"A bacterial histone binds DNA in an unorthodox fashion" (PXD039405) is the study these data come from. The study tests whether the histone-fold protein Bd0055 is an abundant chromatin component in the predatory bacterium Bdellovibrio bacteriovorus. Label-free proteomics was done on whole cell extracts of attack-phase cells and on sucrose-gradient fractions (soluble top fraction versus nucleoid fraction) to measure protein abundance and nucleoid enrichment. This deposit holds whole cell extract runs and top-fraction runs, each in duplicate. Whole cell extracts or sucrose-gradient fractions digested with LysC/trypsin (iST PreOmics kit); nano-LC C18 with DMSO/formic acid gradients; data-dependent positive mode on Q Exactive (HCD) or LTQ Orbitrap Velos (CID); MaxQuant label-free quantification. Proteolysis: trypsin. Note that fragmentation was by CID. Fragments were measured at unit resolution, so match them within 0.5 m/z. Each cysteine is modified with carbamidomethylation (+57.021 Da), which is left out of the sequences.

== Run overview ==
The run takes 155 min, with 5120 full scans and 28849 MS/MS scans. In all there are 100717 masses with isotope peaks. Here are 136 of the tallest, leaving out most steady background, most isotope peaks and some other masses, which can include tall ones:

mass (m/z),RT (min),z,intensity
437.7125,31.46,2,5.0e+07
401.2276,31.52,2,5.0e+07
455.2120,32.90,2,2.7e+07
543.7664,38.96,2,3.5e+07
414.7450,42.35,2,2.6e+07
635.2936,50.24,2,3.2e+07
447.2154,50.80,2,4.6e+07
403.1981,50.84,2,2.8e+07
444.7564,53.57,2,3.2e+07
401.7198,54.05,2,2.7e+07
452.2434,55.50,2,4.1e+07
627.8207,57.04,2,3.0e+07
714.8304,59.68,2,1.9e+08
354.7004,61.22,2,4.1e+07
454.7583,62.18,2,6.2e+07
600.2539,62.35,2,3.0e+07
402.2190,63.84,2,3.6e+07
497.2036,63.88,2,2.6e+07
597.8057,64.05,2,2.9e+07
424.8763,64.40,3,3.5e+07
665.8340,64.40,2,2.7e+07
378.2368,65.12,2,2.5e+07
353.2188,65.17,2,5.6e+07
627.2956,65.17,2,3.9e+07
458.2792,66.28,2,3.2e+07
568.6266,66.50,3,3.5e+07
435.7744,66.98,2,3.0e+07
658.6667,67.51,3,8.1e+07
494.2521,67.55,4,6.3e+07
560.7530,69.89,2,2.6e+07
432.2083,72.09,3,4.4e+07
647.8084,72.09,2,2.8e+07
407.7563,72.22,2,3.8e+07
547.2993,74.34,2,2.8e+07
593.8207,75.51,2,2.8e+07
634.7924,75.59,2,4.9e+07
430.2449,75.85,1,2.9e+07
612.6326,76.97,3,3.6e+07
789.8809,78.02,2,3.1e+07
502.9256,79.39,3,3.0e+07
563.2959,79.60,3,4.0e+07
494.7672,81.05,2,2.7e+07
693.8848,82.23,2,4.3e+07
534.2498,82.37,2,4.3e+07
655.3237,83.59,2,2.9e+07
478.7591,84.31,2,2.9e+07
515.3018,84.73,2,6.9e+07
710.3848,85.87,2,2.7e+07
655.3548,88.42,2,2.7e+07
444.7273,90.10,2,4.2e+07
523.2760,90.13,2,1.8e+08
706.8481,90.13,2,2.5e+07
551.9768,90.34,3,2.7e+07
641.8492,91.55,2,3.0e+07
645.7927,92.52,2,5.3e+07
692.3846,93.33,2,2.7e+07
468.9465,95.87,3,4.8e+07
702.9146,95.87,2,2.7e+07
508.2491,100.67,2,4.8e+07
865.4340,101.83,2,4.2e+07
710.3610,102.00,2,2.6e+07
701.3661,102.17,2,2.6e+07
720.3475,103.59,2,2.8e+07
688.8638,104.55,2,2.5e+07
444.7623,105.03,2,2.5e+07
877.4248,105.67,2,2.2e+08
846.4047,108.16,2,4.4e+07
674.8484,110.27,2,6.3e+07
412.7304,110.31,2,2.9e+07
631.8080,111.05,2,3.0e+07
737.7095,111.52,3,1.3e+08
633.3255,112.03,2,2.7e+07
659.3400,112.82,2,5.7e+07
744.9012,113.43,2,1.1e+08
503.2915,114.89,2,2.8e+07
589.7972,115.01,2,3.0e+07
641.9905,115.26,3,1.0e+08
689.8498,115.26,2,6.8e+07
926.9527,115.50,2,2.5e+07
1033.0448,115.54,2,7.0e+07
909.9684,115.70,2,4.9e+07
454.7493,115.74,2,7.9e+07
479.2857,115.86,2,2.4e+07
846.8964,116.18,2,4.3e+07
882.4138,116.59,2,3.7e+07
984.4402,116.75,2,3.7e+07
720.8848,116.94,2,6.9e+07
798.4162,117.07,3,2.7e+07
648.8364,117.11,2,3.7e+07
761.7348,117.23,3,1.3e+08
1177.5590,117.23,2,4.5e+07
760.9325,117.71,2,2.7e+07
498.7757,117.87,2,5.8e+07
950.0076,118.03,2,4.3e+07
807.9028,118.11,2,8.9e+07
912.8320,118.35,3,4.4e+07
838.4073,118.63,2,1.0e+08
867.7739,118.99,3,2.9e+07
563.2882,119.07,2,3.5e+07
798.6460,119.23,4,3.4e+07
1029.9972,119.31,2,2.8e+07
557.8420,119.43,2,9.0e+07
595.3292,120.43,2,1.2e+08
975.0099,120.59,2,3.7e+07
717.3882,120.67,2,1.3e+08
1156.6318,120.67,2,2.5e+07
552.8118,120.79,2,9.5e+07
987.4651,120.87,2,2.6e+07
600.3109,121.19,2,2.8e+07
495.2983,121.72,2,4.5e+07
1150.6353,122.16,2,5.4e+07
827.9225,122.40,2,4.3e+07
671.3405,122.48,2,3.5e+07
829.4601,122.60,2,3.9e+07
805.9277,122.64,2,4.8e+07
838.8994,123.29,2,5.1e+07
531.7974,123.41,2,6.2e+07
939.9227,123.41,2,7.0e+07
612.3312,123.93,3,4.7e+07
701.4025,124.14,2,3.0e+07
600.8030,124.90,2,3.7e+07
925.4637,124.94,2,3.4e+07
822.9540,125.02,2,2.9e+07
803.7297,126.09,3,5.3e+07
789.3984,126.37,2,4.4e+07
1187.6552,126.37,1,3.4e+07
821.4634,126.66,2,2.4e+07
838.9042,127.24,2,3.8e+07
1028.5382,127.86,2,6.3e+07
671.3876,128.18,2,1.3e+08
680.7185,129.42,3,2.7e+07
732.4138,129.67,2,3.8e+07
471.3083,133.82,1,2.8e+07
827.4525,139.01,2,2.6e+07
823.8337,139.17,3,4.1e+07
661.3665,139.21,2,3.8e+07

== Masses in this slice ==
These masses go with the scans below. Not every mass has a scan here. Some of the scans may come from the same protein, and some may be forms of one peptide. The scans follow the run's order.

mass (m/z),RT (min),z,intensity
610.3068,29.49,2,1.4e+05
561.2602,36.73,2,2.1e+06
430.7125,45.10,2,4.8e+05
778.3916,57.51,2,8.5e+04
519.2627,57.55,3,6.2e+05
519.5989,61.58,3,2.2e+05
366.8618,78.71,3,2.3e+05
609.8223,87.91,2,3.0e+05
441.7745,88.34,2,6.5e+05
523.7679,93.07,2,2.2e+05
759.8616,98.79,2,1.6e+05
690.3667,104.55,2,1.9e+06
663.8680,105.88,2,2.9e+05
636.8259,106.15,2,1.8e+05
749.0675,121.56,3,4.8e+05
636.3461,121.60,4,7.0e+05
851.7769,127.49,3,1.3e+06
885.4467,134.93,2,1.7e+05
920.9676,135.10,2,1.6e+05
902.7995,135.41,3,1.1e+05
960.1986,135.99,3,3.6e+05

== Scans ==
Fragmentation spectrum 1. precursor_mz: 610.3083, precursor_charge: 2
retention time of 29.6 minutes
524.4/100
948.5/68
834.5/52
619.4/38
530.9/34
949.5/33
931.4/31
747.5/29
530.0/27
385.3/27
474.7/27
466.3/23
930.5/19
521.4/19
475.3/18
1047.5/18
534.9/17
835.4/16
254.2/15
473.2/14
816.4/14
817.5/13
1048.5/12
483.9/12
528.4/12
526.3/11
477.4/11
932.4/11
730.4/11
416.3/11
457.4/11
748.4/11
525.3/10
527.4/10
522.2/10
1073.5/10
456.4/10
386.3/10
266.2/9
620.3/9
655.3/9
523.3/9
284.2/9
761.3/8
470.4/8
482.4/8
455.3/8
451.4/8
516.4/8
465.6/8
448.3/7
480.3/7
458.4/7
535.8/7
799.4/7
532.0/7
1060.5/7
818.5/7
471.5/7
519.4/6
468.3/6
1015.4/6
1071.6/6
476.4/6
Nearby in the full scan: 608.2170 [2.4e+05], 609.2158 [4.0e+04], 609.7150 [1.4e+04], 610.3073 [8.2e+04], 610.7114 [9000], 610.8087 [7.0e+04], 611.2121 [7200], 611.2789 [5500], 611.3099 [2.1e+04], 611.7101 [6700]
Potential peptides:
1. ATVNSQAYTHK, very high
Explained peaks: 254.2 b3-H2O, 266.2 y2-H2O, 284.2 y2, 385.3 y3, 455.3 b5-H2O, 473.2 b5, 524.4 y9^2, 619.4 y5, 620.3 y5+i, 655.3 b7-NH3, 730.4 y6-NH3, 747.5 y6, 748.4 y6+i, 834.5 y7, 931.4 y8-NH3, 932.4 y8-NH3+i, 948.5 y8, 949.5 y8+i, 1047.5 y9, 1048.5 y9+i, 1073.5 b10

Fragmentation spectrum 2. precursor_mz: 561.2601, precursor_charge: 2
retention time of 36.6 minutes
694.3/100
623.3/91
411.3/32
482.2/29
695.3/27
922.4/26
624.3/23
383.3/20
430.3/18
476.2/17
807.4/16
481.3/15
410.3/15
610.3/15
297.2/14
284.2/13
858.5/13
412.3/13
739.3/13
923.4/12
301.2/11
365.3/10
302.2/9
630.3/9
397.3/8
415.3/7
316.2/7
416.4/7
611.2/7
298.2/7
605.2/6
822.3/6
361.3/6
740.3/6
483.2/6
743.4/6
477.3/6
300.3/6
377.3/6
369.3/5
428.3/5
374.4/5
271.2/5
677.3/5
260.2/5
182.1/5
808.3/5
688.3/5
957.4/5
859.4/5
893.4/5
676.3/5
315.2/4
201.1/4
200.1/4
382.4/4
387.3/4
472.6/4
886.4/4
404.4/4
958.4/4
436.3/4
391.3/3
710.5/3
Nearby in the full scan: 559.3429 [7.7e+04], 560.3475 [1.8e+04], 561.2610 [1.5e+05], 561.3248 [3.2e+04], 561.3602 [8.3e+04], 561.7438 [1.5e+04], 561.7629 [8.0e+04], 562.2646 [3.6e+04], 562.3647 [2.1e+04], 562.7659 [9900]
Potential peptides: unknown

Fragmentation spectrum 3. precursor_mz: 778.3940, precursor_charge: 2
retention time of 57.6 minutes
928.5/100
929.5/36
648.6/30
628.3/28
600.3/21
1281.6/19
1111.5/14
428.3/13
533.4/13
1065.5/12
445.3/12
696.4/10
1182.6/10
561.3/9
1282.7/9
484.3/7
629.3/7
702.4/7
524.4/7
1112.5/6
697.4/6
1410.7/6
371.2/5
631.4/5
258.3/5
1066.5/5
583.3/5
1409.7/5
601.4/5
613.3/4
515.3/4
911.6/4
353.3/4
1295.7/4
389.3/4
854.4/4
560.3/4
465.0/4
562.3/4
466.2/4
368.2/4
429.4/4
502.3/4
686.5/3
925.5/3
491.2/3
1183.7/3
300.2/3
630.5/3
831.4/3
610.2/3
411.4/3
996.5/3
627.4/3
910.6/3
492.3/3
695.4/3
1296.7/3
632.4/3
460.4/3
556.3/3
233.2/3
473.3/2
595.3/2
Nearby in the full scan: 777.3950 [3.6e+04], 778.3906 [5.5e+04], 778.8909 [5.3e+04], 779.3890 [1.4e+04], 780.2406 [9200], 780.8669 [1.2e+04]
Potential peptides:
1. FITEHPEAADAVQK, very high
Explained peaks: 233.2 a2, 428.3 y4-NH3, 429.4 y4-NH3+i, 445.3 y4, 473.3 b4-H2O, 491.2 b4, 533.4 y10^2, 560.3 y5, 600.3 a5, 613.3 y6-H2O, 628.3 b5, 629.3 b5+i, 631.4 y6, 632.4 y6+i, 648.6 y12^2, 702.4 y7, 831.4 y8, 854.4 b7, 925.5 b8, 928.5 y9, 929.5 y9+i, 996.5 b9, 1065.5 y10, 1066.5 y10+i, 1111.5 b10, 1112.5 b10+i, 1182.6 b11, 1183.7 b11+i, 1281.6 b12, 1282.7 b12+i, 1295.7 y12, 1296.7 y12+i, 1409.7 b13

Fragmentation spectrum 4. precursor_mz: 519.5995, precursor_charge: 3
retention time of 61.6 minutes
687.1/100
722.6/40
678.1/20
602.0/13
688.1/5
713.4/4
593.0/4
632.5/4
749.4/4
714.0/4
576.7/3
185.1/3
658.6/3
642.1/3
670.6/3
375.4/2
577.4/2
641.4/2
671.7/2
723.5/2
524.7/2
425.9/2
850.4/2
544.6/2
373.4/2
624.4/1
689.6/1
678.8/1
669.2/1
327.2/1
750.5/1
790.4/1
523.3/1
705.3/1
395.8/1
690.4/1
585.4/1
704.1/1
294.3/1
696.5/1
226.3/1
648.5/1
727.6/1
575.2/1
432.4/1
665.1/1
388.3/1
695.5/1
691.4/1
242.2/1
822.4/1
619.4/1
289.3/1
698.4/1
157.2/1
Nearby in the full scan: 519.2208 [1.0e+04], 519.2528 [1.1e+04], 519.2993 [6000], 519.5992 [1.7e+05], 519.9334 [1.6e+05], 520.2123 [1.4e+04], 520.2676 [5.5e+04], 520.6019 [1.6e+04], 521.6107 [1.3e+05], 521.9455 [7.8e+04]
Potential peptides:
1. IAGLNTHTPEYGQR, very high
Explained peaks: 185.1 b2, 375.4 y6^2, 593.0 y10-H2O^2, 602.0 y10^2, 658.6 y11^2, 678.1 y12-H2O^2, 687.1 y12^2, 713.4 y13-H2O^2, 722.6 y13^2, 749.4 y6, 750.5 y6+i

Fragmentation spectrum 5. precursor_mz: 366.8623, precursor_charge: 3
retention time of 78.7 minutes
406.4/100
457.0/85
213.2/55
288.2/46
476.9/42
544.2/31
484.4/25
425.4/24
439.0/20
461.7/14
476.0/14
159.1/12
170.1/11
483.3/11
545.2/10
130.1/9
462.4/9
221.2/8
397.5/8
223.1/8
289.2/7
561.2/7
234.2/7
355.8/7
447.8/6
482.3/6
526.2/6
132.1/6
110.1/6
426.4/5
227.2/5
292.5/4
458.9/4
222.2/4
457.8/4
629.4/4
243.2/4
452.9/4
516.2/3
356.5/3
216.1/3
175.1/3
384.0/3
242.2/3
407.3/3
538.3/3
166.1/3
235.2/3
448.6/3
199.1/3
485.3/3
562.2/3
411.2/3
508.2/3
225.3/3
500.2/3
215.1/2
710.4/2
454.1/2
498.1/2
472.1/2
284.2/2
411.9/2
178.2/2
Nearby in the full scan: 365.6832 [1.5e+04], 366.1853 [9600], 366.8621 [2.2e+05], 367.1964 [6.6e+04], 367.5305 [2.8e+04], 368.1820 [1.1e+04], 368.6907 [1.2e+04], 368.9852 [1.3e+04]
Potential peptides:
1. WTTGDLHLR, very high
Explained peaks: 110.1 immonium H, 159.1 immonium W, 213.2 y3^2, 288.2 y2 or b2, 397.5 b7-H2O^2 or y7-H2O^2, 406.4 y7^2 or b7^2, 425.4 y3, 426.4 y3+i, 457.0 y8^2, 538.3 y4, 561.2 b5, 562.2 b5+i, 710.4 y6

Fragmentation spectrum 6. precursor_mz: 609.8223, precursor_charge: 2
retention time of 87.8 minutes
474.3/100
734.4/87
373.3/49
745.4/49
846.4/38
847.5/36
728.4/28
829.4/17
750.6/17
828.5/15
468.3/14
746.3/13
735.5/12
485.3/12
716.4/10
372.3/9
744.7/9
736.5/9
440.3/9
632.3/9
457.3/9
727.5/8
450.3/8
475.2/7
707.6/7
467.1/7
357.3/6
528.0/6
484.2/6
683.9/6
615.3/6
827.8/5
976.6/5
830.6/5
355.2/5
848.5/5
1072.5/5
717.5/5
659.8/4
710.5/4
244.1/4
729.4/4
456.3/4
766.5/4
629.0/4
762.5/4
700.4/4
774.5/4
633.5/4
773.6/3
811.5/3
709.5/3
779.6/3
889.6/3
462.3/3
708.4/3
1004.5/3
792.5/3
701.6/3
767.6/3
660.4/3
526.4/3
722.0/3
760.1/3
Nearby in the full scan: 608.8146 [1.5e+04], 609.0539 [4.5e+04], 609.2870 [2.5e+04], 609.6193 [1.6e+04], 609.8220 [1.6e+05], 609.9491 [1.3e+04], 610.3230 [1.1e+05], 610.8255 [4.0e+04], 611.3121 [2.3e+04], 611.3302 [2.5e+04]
Potential peptides:
1. GANEIFLTPEK, very high
Explained peaks: 372.3 b4, 373.3 y3, 456.3 y4-H2O, 457.3 a5 or y4-NH3, 468.3 b5-NH3, 474.3 y4, 475.2 y4+i, 485.3 b5, 615.3 b6-NH3, 632.3 b6, 633.5 b6+i, 716.4 y6-H2O, 728.4 b7-NH3, 729.4 b7-NH3+i, 734.4 y6, 735.5 y6+i, 745.4 b7, 746.3 b7+i, 828.5 b8-H2O, 829.4 b8-NH3, 846.4 b8, 847.5 y7, 848.5 y7+i, 976.6 y8

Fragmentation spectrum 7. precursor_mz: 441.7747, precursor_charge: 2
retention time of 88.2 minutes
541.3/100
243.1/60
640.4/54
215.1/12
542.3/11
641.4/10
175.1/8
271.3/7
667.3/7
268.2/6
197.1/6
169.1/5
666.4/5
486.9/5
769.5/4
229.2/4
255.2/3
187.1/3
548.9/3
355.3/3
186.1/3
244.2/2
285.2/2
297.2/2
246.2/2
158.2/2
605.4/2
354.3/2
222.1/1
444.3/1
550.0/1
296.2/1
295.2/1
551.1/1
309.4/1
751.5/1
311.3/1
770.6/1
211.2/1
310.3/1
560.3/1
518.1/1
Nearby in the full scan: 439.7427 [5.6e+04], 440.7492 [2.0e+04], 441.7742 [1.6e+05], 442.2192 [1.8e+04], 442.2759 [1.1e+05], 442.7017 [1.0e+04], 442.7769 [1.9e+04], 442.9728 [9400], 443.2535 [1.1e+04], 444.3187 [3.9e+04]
Potential peptides:
1. IEVPLGVR, very high
Explained peaks: 175.1 y1, 215.1 a2, 243.1 b2, 271.3 y5^2, 541.3 y5, 542.3 y5+i, 640.4 y6, 641.4 y6+i, 769.5 y7, 770.6 y7+i

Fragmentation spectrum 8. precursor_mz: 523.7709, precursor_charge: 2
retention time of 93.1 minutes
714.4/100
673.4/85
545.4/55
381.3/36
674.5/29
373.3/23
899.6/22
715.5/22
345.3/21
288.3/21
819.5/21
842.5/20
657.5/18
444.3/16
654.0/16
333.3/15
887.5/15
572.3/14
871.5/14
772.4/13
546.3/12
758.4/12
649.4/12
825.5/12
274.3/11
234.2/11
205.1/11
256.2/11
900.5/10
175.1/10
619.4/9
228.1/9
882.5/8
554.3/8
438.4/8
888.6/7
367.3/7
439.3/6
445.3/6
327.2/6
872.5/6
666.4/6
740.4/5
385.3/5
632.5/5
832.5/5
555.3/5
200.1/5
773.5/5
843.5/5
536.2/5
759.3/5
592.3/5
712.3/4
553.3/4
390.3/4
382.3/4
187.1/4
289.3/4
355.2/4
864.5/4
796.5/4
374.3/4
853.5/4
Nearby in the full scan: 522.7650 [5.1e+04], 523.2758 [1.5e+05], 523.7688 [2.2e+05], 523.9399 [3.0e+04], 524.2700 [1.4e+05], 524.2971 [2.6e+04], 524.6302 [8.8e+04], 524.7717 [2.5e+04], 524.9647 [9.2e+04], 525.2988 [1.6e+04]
Potential peptides: unassigned

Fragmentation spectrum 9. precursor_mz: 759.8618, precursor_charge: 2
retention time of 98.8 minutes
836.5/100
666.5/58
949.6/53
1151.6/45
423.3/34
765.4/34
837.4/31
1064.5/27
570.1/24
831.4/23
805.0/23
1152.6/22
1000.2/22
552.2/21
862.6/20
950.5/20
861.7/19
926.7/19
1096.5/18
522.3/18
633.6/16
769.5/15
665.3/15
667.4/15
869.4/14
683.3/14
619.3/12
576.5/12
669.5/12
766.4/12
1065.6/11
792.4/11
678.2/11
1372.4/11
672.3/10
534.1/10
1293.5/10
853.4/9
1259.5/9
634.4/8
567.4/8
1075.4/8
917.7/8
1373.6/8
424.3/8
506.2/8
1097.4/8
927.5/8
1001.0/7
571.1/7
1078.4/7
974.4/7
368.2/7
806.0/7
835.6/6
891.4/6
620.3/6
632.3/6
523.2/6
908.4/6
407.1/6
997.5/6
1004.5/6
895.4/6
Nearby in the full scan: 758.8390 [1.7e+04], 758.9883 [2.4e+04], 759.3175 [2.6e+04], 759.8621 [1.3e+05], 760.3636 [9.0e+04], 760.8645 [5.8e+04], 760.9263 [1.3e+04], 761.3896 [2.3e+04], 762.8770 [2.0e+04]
Potential peptides:
1. FGEGMAENLFTFR, low
Explained peaks: 423.3 y3, 424.3 y3+i, 522.3 b5, 523.2 b5+i, 570.1 y4, 571.1 y4+i, 666.5 y5-NH3, 667.4 y5-NH3+i, 683.3 y5, 836.5 b8, 837.4 b8+i, 908.4 y7-H2O, 926.7 y7, 927.5 y7+i, 949.6 b9, 950.5 b9+i, 997.5 y8, 1078.4 b10-H2O, 1096.5 b10, 1097.4 b10+i

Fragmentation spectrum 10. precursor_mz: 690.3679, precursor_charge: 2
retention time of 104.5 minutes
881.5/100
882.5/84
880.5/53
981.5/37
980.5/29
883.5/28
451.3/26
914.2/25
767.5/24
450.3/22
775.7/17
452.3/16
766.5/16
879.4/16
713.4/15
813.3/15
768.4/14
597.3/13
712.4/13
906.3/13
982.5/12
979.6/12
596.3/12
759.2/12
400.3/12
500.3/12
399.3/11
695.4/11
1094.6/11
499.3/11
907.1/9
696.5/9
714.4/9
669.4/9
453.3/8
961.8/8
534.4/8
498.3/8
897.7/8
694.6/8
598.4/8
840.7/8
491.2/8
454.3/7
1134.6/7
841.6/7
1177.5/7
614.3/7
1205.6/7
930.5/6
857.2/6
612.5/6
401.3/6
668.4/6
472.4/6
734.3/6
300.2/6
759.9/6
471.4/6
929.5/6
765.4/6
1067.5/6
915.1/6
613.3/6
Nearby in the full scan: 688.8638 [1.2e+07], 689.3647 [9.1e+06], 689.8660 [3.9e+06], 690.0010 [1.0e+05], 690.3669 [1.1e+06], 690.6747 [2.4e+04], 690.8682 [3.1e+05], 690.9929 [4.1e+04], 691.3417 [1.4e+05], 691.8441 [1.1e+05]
Potential peptides: no confident match

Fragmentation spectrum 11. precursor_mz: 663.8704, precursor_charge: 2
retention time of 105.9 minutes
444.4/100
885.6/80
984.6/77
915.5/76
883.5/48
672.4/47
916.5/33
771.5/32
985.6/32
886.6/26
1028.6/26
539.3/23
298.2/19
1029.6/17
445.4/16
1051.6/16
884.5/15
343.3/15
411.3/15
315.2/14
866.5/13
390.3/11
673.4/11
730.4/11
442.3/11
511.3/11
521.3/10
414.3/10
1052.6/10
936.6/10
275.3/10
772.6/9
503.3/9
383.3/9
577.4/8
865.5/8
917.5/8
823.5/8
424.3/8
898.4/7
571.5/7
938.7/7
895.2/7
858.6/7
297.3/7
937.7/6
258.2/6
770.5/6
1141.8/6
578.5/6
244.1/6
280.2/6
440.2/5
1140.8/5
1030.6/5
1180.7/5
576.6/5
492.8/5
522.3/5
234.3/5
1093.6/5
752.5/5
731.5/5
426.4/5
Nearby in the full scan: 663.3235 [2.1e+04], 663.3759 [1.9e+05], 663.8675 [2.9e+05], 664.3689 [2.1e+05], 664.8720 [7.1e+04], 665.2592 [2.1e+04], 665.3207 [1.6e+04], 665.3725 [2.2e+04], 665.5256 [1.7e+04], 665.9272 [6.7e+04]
Potential peptides:
1. GEGVVNVDIPLSK, very high
Explained peaks: 234.3 y2, 244.1 b3, 315.2 a4, 343.3 b4, 414.3 a5, 424.3 b5-H2O, 426.4 y4-H2O, 442.3 b5, 444.4 y4, 445.4 y4+i, 492.8 y9^2, 539.3 b6-NH3, 672.4 y6, 673.4 y6+i, 752.5 b8-H2O, 770.5 b8, 771.5 y7, 772.6 y7+i, 865.5 b9-H2O, 866.5 b9-NH3, 883.5 b9, 884.5 b9+i, 885.6 y8, 886.6 y8+i, 984.6 y9, 985.6 y9+i, 1093.6 b11, 1140.8 y11, 1180.7 b12

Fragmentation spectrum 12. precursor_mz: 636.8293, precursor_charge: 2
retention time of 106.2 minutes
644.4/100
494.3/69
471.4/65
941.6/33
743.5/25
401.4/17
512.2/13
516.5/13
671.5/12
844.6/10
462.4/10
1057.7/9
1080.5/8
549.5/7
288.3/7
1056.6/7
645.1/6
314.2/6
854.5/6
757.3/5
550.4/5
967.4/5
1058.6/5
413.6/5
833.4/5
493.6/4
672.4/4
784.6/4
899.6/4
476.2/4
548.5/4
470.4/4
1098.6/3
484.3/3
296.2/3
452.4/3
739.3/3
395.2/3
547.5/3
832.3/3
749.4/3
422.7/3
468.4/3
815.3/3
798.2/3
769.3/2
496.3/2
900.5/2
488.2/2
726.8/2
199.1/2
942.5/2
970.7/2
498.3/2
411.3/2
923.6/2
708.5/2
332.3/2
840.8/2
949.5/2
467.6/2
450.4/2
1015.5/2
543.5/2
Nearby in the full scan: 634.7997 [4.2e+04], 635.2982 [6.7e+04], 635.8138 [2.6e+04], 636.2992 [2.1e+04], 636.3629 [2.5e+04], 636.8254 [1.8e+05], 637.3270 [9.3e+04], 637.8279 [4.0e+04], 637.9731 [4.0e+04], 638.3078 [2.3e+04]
Potential peptides:
1. ESDPTVQDLLR, very high
Explained peaks: 199.1 b2-H2O, 288.3 y2, 314.2 b3-H2O, 401.4 y3, 411.3 b4-H2O, 462.4 y8-H2O^2, 471.4 y8^2, 498.3 y4-H2O, 512.2 b5-H2O, 516.5 y4, 644.4 y5, 743.5 y6, 757.3 b7, 844.6 y7, 923.6 y8-H2O, 941.6 y8, 942.5 y8+i, 967.4 b9-H2O, 1056.6 y9, 1080.5 b10-H2O, 1098.6 b10

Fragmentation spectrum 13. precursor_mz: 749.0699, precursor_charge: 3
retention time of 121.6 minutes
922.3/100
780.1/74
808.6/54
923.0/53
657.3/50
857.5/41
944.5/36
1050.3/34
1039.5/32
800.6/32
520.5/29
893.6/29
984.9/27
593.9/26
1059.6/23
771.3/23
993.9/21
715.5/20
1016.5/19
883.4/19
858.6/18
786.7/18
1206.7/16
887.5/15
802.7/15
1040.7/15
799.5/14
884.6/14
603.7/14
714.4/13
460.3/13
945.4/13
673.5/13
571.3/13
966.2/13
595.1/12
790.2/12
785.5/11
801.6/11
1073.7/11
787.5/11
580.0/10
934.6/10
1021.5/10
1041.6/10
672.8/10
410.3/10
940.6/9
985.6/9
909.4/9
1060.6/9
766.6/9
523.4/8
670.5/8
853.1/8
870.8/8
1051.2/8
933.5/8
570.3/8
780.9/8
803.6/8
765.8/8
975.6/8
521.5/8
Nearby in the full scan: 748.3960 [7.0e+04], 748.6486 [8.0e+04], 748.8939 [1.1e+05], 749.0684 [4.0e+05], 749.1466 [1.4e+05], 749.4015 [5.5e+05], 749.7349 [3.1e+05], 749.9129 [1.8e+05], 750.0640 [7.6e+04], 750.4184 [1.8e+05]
Potential peptides:
1. ADQDSRPIGVFDSGIGGLTVLK, very high
Explained peaks: 460.3 y4, 520.5 b10^2, 593.9 b11^2, 714.4 b14-H2O^2, 780.1 b15^2, 799.5 b16-H2O^2, 800.6 y8, 801.6 y8+i, 808.6 b16^2, 857.5 y9, 858.6 y9+i, 883.4 b8, 884.6 b8+i, 893.6 b18^2, 940.6 b9, 944.5 y10 or b19^2, 966.2 y19^2, 1039.5 b10, 1040.7 b10+i, 1050.3 b21^2, 1059.6 y11, 1060.6 y11+i, 1206.7 y12

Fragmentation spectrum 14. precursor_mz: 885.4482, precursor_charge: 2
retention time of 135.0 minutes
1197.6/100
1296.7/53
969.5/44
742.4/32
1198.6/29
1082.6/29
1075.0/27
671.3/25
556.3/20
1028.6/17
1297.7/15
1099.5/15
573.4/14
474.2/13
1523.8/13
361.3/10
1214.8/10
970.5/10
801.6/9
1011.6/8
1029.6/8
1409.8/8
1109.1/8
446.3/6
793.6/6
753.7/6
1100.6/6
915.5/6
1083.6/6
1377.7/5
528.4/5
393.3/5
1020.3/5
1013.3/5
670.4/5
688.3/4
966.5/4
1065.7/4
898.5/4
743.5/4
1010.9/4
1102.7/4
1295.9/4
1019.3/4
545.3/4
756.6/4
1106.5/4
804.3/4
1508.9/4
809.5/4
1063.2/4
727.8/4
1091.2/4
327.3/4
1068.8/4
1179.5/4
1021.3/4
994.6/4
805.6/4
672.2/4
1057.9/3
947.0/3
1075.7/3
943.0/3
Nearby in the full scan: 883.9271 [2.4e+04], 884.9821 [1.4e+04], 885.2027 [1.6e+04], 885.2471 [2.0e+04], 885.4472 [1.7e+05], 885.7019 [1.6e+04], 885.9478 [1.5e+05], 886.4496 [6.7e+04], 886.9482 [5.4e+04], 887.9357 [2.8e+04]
Potential peptides:
1. FVNLVDLNIADYMDK, very high
Explained peaks: 361.3 b3, 393.3 y3, 446.3 a4, 474.2 b4, 556.3 y4, 573.4 b5, 670.4 b6-H2O, 671.3 y5, 672.2 y5+i, 688.3 b6, 742.4 y6, 743.5 y6+i, 801.6 b7, 898.5 b8-NH3, 915.5 b8, 969.5 y8, 970.5 y8+i, 1011.6 b9-NH3, 1028.6 b9, 1029.6 b9+i, 1082.6 y9, 1083.6 y9+i, 1099.5 b10, 1100.6 b10+i, 1179.5 y10-H2O, 1197.6 y10, 1198.6 y10+i, 1214.8 b11, 1296.7 y11, 1297.7 y11+i, 1377.7 b12, 1409.8 y12, 1508.9 b13, 1523.8 y13

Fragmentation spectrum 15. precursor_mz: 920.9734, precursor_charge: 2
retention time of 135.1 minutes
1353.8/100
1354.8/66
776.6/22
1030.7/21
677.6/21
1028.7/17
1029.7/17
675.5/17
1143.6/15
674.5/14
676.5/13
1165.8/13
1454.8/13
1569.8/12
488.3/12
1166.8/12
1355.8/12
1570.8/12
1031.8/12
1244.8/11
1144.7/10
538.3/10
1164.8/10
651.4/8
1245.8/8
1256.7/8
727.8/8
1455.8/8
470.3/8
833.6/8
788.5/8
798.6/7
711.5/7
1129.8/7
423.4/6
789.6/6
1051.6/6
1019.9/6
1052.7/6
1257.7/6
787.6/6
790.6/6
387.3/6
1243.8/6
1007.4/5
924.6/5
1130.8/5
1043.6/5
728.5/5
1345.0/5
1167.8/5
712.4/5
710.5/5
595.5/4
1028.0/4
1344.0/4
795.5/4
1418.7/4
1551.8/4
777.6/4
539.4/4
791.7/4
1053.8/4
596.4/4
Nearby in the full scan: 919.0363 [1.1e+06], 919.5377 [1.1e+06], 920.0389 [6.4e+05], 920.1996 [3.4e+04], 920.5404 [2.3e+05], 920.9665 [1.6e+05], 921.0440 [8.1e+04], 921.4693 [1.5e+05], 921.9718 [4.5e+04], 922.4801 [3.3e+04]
Potential peptides:
1. TGIDTPLDETFLDYLK, high
Explained peaks: 387.3 b4, 423.4 y3, 470.3 b5-H2O, 488.3 b5, 538.3 y4, 539.4 y4+i, 651.4 y5, 677.6 y11^2, 727.8 y12^2, 776.6 y13-H2O^2, 795.5 b8-H2O, 798.6 y6, 924.6 b9-H2O, 1028.7 y8, 1043.6 b10, 1143.6 y9, 1144.7 y9+i, 1256.7 y10, 1257.7 y10+i, 1353.8 y11, 1354.8 y11+i, 1418.7 b13, 1454.8 y12, 1455.8 y12+i, 1551.8 y13-H2O, 1569.8 y13, 1570.8 y13+i

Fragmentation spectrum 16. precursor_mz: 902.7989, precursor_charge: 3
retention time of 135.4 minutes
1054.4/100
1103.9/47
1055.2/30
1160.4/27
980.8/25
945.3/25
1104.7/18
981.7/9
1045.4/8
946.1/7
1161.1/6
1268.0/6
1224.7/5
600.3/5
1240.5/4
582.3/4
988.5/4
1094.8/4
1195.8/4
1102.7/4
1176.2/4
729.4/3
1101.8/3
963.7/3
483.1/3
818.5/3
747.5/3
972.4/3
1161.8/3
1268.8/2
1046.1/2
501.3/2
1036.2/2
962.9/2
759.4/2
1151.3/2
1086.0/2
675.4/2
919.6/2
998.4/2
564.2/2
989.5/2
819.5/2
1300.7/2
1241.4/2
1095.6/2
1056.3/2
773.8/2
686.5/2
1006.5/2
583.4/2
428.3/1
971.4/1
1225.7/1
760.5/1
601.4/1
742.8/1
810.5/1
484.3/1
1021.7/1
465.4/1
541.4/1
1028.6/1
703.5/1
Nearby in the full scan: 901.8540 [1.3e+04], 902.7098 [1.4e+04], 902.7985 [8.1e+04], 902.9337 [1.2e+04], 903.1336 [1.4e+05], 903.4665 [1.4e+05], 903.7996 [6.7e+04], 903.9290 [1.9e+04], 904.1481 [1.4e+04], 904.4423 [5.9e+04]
Potential peptides:
1. ATSGALVFATSSEIAAQLTQAFEQHK, very high
Explained peaks: 501.3 b6, 600.3 b7, 601.4 b7+i, 729.4 b8-H2O, 747.5 b8, 759.4 y6, 818.5 b9, 819.5 b9+i, 945.3 y17^2, 980.8 y18^2, 1054.4 y19^2, 1101.8 y9, 1103.9 y20^2, 1160.4 y21^2, 1195.8 y22^2, 1268.0 y24^2

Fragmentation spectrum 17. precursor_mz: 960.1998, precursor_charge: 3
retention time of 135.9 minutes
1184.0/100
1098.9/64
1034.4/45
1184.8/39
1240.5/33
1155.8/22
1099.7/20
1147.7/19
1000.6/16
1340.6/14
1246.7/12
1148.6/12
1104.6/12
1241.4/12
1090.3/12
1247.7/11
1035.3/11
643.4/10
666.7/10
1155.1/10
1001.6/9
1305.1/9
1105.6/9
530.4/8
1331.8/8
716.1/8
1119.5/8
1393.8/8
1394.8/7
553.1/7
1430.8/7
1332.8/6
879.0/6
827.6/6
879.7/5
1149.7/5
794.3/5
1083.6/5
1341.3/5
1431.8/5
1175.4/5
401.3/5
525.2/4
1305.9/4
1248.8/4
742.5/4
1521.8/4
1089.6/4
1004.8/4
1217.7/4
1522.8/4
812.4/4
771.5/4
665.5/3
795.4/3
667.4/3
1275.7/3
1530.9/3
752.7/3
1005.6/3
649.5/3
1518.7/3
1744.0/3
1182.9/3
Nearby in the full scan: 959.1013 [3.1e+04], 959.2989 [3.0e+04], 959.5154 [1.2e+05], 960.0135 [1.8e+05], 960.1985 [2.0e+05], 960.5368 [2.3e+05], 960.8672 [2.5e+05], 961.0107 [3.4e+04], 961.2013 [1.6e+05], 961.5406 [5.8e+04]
Potential peptides:
1. QAAELGIEPIDLVVVNLYPFHATLQK, high
Explained peaks: 665.5 b7-H2O, 666.7 y11^2 or b13-H2O^2, 794.3 b8-H2O, 812.4 b8, 879.0 b17-H2O^2, 1034.4 y18^2, 1089.6 y19-H2O^2, 1098.9 y19^2, 1104.6 y9, 1105.6 y9+i, 1119.5 b11-H2O, 1155.1 y20^2, 1184.0 y21^2, 1217.7 y10, 1240.5 y22^2, 1305.1 y23^2, 1340.6 y24^2, 1530.9 b15-NH3

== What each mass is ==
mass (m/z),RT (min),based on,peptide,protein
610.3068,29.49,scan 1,ATVNSQAYTHK,murI
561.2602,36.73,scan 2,not assigned,-
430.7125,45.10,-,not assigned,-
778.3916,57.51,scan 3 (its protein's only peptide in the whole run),FITEHPEAADAVQK,appC (rests on one peptide)
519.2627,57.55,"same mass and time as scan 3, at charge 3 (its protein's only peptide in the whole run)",FITEHPEAADAVQK,appC (rests on one peptide)
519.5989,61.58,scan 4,IAGLNTHTPEYGQR,Methyltransferase (Q6MNN8)
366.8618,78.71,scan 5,WTTGDLHLR,Methyltransferase (Q6MNN8)
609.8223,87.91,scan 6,GANEIFLTPEK,Putative cytochrome c biogenesis protein (Q6MMM2)
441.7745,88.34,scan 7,IEVPLGVR,YbbR-like domain-containing protein (Q6MLS5)
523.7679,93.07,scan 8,not assigned,-
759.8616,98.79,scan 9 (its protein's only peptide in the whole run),FGEGMAENLFTFR (only a guess),"Uncharacterized protein (Q6MJ51), if the peptide is right (rests on one peptide)"
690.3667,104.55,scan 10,not assigned,-
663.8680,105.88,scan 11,GEGVVNVDIPLSK,YbbR-like domain-containing protein (Q6MLS5)
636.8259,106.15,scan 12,ESDPTVQDLLR,Methyltransferase (Q6MNN8)
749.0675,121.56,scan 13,ADQDSRPIGVFDSGIGGLTVLK,murI
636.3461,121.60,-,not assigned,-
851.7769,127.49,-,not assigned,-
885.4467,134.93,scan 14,FVNLVDLNIADYMDK,hldD
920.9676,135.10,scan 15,TGIDTPLDETFLDYLK,ABC transporter substrate-binding protein (Q6MLM5)
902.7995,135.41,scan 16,ATSGALVFATSSEIAAQLTQAFEQHK,Methyltransferase (Q6MNN8)
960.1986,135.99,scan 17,QAAELGIEPIDLVVVNLYPFHATLQK,purH

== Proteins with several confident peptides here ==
- Scans 1 and 13: 2 peptides of Glutamate racemase (murI, Q6MM65). These scans cover residues 2-23 and 120-130 of its 268 residues.
- Scans 4, 5, 12 and 16: 4 peptides of Methyltransferase (Bd1206, Q6MNN8). These scans cover residues 21-34, 57-82, 262-272 and 474-482 of its 521 residues.
- Scans 7 and 11: 2 peptides of YbbR-like domain-containing protein (Bd1930, Q6MLS5). These scans cover residues 93-113 of its 140 residues.